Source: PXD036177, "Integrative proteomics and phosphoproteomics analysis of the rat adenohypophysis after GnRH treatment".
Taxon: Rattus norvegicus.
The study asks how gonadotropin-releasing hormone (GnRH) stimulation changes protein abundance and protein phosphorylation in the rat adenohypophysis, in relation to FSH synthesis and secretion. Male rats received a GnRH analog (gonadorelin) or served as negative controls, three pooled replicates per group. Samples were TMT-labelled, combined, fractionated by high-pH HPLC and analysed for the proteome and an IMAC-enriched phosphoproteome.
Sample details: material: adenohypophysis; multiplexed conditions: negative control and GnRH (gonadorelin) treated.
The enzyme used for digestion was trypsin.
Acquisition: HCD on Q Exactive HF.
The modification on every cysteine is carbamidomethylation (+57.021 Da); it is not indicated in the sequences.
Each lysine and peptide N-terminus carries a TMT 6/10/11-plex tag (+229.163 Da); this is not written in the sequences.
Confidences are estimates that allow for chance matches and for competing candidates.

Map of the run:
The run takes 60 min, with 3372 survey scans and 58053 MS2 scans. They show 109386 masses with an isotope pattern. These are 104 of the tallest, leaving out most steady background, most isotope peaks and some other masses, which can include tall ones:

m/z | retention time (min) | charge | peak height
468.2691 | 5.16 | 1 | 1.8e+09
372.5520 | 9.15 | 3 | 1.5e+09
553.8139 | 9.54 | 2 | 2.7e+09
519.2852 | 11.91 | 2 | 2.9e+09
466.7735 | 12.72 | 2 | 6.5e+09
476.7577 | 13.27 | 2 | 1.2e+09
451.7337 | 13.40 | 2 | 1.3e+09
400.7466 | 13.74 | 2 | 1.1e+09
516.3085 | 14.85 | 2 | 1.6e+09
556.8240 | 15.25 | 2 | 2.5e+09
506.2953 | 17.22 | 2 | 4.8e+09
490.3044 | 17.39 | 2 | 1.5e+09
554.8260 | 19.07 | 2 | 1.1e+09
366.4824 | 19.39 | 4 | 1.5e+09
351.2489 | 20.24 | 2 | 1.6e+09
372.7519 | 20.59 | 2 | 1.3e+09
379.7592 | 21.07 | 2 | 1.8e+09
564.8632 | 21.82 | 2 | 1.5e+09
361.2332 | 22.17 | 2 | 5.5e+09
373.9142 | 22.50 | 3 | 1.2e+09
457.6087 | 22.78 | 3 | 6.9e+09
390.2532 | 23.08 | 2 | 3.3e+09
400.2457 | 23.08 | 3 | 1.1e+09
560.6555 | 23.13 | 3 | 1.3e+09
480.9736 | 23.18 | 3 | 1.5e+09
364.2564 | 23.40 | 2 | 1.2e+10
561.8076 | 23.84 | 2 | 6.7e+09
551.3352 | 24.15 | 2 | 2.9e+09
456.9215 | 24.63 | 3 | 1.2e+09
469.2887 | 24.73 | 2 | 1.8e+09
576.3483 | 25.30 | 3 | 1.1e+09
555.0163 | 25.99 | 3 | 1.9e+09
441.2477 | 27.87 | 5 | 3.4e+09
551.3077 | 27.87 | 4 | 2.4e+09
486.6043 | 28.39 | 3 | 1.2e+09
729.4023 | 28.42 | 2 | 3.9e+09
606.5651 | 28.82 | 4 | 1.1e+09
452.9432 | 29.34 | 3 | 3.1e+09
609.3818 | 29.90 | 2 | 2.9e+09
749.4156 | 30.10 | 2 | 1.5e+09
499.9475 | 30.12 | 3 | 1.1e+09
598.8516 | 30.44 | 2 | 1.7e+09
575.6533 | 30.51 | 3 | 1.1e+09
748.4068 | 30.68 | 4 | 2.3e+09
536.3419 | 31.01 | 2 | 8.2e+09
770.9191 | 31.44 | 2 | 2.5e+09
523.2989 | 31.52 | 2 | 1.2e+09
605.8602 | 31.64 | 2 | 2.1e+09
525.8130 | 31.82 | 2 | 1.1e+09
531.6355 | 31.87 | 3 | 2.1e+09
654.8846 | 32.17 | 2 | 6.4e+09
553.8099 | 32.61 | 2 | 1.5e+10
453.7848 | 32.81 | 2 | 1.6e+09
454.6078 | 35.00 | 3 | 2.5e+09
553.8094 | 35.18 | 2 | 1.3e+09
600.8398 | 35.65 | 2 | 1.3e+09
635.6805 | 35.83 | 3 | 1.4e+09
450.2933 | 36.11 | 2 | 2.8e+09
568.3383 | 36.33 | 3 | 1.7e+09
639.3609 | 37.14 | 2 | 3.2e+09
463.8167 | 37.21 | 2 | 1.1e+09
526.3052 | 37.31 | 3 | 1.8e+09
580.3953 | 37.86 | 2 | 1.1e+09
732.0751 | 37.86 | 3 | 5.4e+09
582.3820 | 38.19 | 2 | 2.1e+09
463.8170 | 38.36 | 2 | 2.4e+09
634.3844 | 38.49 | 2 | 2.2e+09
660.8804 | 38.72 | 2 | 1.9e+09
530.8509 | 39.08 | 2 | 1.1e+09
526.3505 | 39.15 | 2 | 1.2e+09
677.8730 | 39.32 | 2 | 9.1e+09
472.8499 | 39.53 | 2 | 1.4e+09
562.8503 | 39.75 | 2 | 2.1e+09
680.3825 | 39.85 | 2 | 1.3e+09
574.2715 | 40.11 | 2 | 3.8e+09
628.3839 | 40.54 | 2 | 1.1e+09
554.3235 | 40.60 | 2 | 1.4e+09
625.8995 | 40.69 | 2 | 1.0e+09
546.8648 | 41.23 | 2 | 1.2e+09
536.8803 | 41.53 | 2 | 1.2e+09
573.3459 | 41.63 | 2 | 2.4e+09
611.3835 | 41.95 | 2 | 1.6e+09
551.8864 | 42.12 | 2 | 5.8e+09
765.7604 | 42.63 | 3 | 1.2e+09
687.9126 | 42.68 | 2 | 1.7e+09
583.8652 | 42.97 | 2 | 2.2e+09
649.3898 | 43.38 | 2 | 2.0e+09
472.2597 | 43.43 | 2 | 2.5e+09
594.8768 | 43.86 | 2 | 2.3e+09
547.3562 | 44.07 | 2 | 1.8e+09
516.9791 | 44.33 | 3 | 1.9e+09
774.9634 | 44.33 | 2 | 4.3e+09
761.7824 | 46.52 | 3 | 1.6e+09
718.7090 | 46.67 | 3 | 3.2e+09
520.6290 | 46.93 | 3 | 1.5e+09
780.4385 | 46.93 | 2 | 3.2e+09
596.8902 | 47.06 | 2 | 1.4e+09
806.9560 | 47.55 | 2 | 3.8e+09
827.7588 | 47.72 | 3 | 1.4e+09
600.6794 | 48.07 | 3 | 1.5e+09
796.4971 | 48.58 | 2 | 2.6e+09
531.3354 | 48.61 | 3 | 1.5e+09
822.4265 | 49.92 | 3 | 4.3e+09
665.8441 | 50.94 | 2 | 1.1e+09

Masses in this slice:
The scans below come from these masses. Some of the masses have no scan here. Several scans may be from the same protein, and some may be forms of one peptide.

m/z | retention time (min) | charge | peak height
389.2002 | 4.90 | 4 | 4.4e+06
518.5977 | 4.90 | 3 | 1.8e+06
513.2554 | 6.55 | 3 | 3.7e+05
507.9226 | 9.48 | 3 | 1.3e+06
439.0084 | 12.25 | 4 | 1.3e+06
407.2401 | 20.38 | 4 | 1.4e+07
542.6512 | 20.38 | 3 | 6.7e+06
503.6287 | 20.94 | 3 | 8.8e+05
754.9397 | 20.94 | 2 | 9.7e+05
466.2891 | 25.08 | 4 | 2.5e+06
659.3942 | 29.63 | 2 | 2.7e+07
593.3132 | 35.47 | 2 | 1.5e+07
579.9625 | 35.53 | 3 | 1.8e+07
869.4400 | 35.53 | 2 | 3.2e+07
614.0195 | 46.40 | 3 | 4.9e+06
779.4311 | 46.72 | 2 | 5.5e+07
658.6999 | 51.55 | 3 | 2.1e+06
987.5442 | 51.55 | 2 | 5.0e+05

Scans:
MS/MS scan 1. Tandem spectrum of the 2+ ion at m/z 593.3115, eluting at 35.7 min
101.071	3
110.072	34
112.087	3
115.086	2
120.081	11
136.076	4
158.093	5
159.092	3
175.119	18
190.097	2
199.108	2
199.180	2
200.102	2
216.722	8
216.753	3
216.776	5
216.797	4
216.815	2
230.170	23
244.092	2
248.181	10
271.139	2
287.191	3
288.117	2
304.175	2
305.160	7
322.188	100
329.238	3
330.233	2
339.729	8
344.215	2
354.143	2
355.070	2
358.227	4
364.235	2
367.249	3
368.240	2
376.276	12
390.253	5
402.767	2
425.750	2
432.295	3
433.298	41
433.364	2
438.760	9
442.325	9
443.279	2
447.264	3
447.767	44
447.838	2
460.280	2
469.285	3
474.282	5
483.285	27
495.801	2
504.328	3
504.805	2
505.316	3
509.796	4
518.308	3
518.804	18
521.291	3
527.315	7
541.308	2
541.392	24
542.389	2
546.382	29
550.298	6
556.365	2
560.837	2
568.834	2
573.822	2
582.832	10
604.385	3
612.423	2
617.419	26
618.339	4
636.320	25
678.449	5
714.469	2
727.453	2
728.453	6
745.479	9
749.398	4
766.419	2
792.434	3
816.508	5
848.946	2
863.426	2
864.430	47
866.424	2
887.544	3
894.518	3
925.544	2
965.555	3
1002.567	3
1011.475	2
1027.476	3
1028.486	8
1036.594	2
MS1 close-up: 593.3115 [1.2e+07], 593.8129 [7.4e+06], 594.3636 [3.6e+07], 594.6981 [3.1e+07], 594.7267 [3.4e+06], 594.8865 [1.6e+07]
Peaks accounted for: imm. R-NH3 at 112.087, imm. F at 120.081, imm. Y at 136.076, y1-NH3 at 158.093, y1 at 175.119, tag ion at 230.170, b1 at 287.191, y2-H2O at 304.175, y2-NH3 at 305.160, y2 at 322.188, a2 at 330.233, b2 at 358.227, b3 at 521.291, y4 at 550.298, b4 at 636.320, b5 at 749.398, b6 at 864.430
Ranked matches:
1. GAYDLDFR, probability 99%
From: RNA binding motif protein 6 (Rbm6, A0A8I6A326)

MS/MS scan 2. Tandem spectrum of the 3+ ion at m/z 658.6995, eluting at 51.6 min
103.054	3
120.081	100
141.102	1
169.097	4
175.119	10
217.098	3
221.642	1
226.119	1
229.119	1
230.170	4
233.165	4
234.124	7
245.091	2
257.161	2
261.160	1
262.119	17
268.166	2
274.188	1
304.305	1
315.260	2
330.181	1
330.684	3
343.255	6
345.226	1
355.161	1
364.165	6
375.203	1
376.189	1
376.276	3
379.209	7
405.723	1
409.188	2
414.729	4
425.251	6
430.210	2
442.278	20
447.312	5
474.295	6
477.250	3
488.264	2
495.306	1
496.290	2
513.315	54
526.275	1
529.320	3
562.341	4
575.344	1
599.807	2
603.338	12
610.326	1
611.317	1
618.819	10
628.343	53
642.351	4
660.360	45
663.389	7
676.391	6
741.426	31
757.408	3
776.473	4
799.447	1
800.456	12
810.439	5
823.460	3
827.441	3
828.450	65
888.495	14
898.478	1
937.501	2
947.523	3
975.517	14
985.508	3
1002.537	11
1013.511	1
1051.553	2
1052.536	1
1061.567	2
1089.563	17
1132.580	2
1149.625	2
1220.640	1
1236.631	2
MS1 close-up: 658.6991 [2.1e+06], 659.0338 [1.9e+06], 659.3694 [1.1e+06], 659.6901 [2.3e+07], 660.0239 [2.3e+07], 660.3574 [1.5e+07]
Peaks accounted for: imm. F at 120.081, tag ion at 230.170, internal NFL at 375.203, y1 at 376.276, internal FFN at 409.188, y2 at 447.312, b3 at 529.320, y3 at 562.341, y4 at 663.389, b4 at 676.391, y5 at 776.473, b5 at 823.460, b6 at 937.501, b7 at 1051.553
Ranked matches:
1. EVAFFNNFLTDAK, probability 99%
From: Arsenite-resistance protein 2 (Srrt, A0A8I6AM26)

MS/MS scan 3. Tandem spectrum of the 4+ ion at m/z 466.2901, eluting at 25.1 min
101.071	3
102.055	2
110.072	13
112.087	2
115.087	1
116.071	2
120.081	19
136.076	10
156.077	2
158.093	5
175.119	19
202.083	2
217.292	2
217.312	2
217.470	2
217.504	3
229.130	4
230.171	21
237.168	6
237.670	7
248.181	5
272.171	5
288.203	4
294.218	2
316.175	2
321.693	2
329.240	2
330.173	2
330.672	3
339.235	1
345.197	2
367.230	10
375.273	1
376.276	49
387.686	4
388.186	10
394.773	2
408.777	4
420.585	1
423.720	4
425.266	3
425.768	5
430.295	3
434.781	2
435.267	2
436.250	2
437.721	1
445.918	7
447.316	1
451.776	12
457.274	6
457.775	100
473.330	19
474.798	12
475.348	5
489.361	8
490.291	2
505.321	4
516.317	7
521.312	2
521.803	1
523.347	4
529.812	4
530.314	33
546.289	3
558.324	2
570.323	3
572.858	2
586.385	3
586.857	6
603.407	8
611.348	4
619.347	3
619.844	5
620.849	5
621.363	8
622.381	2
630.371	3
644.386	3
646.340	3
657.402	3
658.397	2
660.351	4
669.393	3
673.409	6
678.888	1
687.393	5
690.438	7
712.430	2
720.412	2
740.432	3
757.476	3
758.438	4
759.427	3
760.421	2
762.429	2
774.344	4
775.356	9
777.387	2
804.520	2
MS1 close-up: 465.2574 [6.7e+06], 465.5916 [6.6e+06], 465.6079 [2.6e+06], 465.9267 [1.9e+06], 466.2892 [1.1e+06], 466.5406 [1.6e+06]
Peaks accounted for: imm. Q at 101.071, internal SN at 202.083, tag ion at 230.171, b1^2 at 294.218, y1 at 376.276, b4-NH3^2 at 457.775, y2 at 489.361, b5-H2O^2 at 521.312, b5-NH3^2 at 521.803, b5^2 at 530.314, b6^2 at 586.857, y3 at 603.407, b7-H2O^2 at 621.363, b7^2 at 630.371, y4-NH3 at 673.409, b8-NH3^2 at 678.888, b8^2 at 687.393, y4 at 690.438
Ranked matches:
1. KTQDQISNIK, probability 99%
From: LIM and SH3 domain protein 1 (Lasp1, Q99MZ8)

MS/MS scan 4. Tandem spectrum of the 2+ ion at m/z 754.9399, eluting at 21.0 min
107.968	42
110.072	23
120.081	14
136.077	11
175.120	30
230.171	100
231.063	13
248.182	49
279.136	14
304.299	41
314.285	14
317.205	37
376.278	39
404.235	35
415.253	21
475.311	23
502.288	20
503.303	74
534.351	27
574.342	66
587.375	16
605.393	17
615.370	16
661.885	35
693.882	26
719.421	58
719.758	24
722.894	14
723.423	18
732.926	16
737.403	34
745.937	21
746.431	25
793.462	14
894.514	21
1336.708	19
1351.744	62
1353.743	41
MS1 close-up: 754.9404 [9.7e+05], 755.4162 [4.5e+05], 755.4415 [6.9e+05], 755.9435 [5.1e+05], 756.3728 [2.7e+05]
Peaks accounted for: tag ion at 230.171, y1 at 376.278, b2 at 415.253, b3 at 502.288, y3 at 534.351, y4-H2O at 587.375, y4 at 605.393, b4 at 615.370, precursor-H2O^2 at 745.937, precursor-NH3^2 at 746.431, y6 at 793.462, y7 at 894.514
Ranked matches:
1. GQSLTSTAGTK, probability 99%
From: DNA topoisomerase 2-alpha (Top2a, P41516)

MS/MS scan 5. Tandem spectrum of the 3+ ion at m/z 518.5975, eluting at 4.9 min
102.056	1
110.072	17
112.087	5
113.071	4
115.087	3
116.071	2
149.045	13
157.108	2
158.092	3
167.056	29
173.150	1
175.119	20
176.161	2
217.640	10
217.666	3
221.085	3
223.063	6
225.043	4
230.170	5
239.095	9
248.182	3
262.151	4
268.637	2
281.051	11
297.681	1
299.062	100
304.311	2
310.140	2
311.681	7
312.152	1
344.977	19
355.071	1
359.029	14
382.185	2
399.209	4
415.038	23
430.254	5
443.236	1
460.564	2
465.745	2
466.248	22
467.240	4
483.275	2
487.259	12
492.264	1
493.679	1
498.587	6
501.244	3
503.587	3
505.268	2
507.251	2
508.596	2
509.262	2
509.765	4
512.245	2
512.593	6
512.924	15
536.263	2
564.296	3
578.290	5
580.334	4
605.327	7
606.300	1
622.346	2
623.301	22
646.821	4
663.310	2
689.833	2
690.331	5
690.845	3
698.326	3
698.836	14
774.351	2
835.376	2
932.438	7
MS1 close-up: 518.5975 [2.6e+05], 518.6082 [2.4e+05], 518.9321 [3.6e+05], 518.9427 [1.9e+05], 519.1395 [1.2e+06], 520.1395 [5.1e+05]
Peaks accounted for: no ion series assigned
Ranked matches: no reliable match

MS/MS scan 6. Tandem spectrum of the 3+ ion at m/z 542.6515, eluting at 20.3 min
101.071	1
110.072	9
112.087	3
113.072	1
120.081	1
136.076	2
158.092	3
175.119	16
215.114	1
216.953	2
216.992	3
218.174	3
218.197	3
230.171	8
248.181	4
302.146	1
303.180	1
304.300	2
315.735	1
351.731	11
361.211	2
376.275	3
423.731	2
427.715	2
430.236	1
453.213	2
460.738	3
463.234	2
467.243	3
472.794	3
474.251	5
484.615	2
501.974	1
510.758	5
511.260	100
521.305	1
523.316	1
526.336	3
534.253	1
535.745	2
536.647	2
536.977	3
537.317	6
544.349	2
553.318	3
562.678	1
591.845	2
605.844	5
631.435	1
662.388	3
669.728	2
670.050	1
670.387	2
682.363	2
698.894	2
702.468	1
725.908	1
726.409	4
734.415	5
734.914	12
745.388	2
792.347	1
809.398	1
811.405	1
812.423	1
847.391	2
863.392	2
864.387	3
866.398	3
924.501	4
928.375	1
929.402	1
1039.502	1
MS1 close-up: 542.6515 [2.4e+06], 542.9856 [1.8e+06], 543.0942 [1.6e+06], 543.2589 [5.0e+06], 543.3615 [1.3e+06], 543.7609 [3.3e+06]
Peaks accounted for: imm. Q at 101.071, imm. H at 110.072, imm. R-NH3 at 112.087, y1-NH3 at 158.092, y1 at 175.119, tag ion at 230.171, y2 at 303.180, b2^2 at 351.731, b4^2 at 472.794, y8-H2O^2 at 511.260, precursor-H2O^3 at 536.647, precursor-NH3^3 at 536.977, b5^2 at 537.317, y4 at 553.318, b6^2 at 605.844, b7^2 at 662.388, y5 at 682.363, b8^2 at 726.409, y6 at 811.405, y7 at 924.501, y8 at 1039.502
Ranked matches:
1. KDIEEHLQR, probability 99%
From: E3 ubiquitin-protein ligase CHIP (Stub1, A6HD62)

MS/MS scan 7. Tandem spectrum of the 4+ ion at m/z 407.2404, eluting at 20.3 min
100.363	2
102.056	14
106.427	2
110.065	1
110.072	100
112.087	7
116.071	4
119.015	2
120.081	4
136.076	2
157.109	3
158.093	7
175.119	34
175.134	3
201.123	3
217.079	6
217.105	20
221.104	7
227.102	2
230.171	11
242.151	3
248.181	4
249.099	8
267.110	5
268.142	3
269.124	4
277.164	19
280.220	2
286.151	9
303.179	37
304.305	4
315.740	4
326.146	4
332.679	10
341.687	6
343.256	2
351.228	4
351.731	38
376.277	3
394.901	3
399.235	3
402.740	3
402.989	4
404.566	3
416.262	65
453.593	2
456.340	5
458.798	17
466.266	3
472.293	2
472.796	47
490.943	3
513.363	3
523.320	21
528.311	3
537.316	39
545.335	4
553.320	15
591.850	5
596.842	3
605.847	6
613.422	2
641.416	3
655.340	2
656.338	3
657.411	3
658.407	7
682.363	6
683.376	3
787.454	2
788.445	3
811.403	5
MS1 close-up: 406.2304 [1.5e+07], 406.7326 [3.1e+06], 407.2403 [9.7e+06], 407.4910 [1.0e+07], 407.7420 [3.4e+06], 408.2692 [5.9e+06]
Same neutral mass as scan 6, at another charge and at about the same time. Shared peaks include that scan's b4^2, b5^2, b6^2, y1, y2, y4, y5 and y6.
Peaks accounted for: imm. E at 102.056, imm. H at 110.072, imm. R-NH3 at 112.087, y1-H2O at 157.109, y1-NH3 at 158.093, y1 at 175.119, tag ion at 230.171, internal LQ at 242.151, internal EH-H2O at 249.099, internal EH at 267.110, y4^2 at 277.164, y2-NH3 at 286.151, y2 at 303.179, y5-H2O^2 at 332.679, y5^2 at 341.687, b2^2 at 351.731, y3-NH3 at 399.235, precursor-H2O^4 at 402.740, precursor-H2O^4+i at 402.989, y3 at 416.262, b4^2 at 472.796, b5-H2O^2 at 528.311, b5^2 at 537.316, y4 at 553.320, b6-H2O^2 at 596.842, b6^2 at 605.847, y5 at 682.363, y6 at 811.403
Ranked matches:
1. KDIEEHLQR, probability 99%
From: E3 ubiquitin-protein ligase CHIP (Stub1, A6HD62)

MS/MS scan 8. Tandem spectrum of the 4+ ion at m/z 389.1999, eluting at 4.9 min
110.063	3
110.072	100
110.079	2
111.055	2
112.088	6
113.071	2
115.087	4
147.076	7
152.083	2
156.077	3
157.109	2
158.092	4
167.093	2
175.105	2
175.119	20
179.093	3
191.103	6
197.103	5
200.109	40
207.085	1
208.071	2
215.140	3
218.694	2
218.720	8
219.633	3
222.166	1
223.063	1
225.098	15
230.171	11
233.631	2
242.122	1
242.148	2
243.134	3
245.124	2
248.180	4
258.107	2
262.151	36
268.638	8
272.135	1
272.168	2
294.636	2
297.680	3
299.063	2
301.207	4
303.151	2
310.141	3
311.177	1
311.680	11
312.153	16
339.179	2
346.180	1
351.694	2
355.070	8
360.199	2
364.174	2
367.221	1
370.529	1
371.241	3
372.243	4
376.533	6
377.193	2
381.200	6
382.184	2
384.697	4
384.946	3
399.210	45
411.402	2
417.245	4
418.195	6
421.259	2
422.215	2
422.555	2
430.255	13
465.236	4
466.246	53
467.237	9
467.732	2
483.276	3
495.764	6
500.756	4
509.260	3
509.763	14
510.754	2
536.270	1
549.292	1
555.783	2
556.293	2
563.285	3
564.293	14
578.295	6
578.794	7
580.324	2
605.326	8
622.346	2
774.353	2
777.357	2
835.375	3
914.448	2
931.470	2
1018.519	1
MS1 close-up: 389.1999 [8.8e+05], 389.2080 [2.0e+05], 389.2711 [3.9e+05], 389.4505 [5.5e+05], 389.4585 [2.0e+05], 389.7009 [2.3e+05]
Peaks accounted for: no ion series assigned
Ranked matches: no reliable match

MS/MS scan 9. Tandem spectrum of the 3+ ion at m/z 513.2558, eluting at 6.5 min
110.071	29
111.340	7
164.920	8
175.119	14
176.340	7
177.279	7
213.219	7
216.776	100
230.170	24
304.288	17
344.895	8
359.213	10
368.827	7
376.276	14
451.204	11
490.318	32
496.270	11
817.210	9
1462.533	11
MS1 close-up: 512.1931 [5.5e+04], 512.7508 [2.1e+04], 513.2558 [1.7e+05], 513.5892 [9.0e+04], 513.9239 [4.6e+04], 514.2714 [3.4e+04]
Peaks accounted for: imm. H at 110.071, tag ion at 230.170, b1 at 359.213, y1 at 376.276, b6^2 at 451.204, y2 at 490.318, b2 at 496.270
Ranked matches:
1. EHSGM[Oxidation]NM[Oxidation]NK, probability 99%
From: RNA binding motif protein 6 (Rbm6, A0A8I6A326)

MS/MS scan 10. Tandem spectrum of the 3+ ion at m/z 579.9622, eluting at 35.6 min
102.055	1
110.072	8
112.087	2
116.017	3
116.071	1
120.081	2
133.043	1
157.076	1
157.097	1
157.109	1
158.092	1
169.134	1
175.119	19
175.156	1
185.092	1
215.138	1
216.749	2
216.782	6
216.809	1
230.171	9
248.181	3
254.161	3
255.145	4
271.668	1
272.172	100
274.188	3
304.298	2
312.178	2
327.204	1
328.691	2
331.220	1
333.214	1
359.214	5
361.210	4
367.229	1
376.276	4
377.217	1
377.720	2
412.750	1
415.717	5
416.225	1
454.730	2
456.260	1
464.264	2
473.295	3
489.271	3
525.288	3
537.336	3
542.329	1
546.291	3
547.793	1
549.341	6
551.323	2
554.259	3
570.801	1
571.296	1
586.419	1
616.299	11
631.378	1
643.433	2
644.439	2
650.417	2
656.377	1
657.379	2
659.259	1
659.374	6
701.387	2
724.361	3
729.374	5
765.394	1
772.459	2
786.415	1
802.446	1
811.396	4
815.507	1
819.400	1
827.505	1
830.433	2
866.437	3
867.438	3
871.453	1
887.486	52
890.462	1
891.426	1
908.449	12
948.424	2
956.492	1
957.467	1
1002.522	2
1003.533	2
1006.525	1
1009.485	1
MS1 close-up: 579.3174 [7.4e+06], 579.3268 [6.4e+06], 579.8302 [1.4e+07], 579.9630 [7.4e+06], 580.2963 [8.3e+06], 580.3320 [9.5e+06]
Peaks accounted for: imm. E at 102.055, imm. R-NH3 at 112.087, imm. C(cam) at 133.043, y1-H2O at 157.109, y1-NH3 at 158.092, y1 at 175.119, tag ion at 230.171, a1 at 331.220, b1 at 359.214, y8^2 at 454.730, b2 at 456.260, y4 at 554.259, b3 at 616.299, a4 at 701.387, y6 at 724.361, b4 at 729.374, y7 at 811.396, b5 at 830.433, y8-NH3 at 891.426, y8 at 908.449, y9 at 1009.485
Ranked matches:
1. EPCITPSGITYDR, probability 99%
From: E3 ubiquitin-protein ligase CHIP (Stub1, A6HD62)

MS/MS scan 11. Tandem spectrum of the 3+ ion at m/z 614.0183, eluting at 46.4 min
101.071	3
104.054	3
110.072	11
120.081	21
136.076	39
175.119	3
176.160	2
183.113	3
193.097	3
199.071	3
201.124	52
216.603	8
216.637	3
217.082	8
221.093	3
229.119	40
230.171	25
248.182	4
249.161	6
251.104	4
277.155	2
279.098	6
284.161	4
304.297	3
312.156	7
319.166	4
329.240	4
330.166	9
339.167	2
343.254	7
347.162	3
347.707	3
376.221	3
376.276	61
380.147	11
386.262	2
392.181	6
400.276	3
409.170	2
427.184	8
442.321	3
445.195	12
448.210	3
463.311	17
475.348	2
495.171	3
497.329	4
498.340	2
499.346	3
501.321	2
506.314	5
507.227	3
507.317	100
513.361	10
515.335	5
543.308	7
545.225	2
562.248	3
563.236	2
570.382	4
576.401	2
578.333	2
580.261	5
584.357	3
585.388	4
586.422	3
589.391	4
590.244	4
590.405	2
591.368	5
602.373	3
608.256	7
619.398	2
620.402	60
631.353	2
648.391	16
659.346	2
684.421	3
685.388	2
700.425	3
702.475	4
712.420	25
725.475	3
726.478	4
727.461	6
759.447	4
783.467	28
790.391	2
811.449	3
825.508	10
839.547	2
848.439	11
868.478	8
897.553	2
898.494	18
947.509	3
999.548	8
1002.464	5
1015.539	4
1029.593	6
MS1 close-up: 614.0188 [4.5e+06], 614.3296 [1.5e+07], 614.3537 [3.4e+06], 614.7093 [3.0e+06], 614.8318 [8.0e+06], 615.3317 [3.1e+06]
Peaks accounted for: imm. Q at 101.071, imm. F at 120.081, imm. Y at 136.076, tag ion at 230.171, b1 at 343.254, y1 at 376.276, y2 at 463.311, b3 at 497.329, b4 at 584.357, y3 at 591.368, y4-NH3 at 631.353, y4 at 648.391, a5 at 684.421, b5 at 712.420, y5 at 811.449, b6 at 825.508, y6 at 868.478, y7 at 1015.539, b8 at 1029.593
Ranked matches:
1. LPGSQIFGYGQSK, probability 99%
From: RNA binding motif protein 6 (Rbm6, A0A8I6A326)

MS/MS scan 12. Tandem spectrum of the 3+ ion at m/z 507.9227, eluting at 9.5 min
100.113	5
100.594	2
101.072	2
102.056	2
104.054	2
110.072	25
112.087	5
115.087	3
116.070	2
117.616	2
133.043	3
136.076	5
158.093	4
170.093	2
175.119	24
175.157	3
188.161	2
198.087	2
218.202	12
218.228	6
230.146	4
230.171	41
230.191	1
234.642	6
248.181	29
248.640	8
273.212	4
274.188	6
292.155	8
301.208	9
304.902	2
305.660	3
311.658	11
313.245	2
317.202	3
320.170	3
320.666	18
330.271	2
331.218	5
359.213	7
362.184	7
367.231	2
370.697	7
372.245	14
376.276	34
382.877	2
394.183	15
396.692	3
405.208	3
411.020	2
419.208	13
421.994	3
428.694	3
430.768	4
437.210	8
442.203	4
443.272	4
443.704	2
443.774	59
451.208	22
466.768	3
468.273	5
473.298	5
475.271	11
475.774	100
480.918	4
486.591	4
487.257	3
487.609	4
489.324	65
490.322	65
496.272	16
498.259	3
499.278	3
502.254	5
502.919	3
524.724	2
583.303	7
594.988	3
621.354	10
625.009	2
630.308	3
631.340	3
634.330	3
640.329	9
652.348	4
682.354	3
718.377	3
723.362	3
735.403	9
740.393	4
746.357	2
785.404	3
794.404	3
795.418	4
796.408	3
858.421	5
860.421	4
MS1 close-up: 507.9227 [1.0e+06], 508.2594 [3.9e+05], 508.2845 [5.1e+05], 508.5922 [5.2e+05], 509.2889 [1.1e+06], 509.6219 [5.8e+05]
Relative to scan 9, the neutral mass is about 16.00 Da lighter. The peaks in common include that scan's b1, b2, b6^2, y1 and y2.
Peaks accounted for: imm. E at 102.056, imm. M at 104.054, imm. H at 110.072, tag ion at 230.171, b2^2 at 248.640, b3^2 at 292.155, b4-H2O^2 at 311.658, b4^2 at 320.666, a1 at 331.218, b1 at 359.213, y1 at 376.276, b5^2 at 394.183, b6-H2O^2 at 442.203, b6^2 at 451.208, a2 at 468.273, y2-NH3 at 473.298, precursor-CH4SO^3 at 486.591, y2 at 490.322, b2 at 496.272, precursor-NH3^3 at 502.254, b3 at 583.303, y3 at 621.354, b4 at 640.329, y4-NH3 at 718.377, b5-CH4SO at 723.362, y4 at 735.403
Ranked matches:
1. EHSGM[Oxidation]NMNK, probability 99%
From: RNA binding motif protein 6 (Rbm6, A0A8I6A326)

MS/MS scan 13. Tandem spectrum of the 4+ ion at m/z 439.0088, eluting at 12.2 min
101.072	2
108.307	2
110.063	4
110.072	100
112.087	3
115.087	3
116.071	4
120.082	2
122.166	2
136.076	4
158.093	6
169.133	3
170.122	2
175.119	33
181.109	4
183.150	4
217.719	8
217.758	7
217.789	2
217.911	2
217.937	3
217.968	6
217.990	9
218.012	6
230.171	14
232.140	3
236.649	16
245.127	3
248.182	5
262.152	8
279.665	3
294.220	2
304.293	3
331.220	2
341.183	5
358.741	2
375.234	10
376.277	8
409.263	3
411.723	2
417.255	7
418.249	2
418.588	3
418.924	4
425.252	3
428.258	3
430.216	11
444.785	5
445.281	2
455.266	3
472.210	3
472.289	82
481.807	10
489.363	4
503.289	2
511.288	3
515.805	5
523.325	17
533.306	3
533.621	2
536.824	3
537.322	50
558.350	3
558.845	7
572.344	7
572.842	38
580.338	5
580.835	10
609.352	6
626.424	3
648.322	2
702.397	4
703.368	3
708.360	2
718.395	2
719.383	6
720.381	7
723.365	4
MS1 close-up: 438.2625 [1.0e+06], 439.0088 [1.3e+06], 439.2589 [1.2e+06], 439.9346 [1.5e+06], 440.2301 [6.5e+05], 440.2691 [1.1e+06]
Peaks accounted for: imm. Q at 101.072, imm. H at 110.072, imm. R-NH3 at 112.087, y1-NH3 at 158.093, y1 at 175.119, tag ion at 230.171, y4^2 at 236.649, y2-NH3 at 245.127, y2 at 262.152, b1^2 at 294.220, b2^2 at 358.741, y3 at 375.234, b3^2 at 409.263, b4^2 at 444.785, y4-NH3 at 455.266, y4 at 472.289, b6^2 at 537.322, b7^2 at 572.842, y5 at 609.352
Ranked matches:
1. KETAGQAHPLSR, probability 99%
From: Rho guanine nucleotide exchange factor 28 (Arhgef28, P0C6P5)

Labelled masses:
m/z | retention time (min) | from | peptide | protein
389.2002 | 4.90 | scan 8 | unassigned | -
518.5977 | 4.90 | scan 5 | unassigned | -
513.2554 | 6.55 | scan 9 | EHSGM[Oxidation]NM[Oxidation]NK | Rbm6
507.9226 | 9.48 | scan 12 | EHSGM[Oxidation]NMNK | Rbm6
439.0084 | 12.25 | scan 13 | KETAGQAHPLSR | Arhgef28
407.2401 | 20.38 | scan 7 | KDIEEHLQR | Stub1
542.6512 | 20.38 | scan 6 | KDIEEHLQR | Stub1
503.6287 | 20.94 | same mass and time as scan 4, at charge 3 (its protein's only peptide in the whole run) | GQSLTSTAGTK | Top2a (rests on one peptide)
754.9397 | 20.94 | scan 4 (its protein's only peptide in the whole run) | GQSLTSTAGTK | Top2a (rests on one peptide)
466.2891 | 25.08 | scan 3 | KTQDQISNIK | Lasp1
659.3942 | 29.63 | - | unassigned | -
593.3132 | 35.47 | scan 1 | GAYDLDFR | Rbm6
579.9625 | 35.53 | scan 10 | EPCITPSGITYDR | Stub1
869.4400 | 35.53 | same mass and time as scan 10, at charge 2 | EPCITPSGITYDR | Stub1
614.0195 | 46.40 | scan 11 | LPGSQIFGYGQSK | Rbm6
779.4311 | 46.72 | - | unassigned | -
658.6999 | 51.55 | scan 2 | EVAFFNNFLTDAK | Srrt
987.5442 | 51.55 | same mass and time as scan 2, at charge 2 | EVAFFNNFLTDAK | Srrt

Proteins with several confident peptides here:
- Scans 1, 9, 11 and 12: 3 peptides of RNA binding motif protein 6 (Rbm6, A0A8I6A326). These scans cover residues 180-187, 305-313 and 414-426 of its 1120 residues.
- Scans 6, 7 and 10: 2 peptides of E3 ubiquitin-protein ligase CHIP (Stub1, A6HD62). These scans cover residues 243-264 of its 304 residues.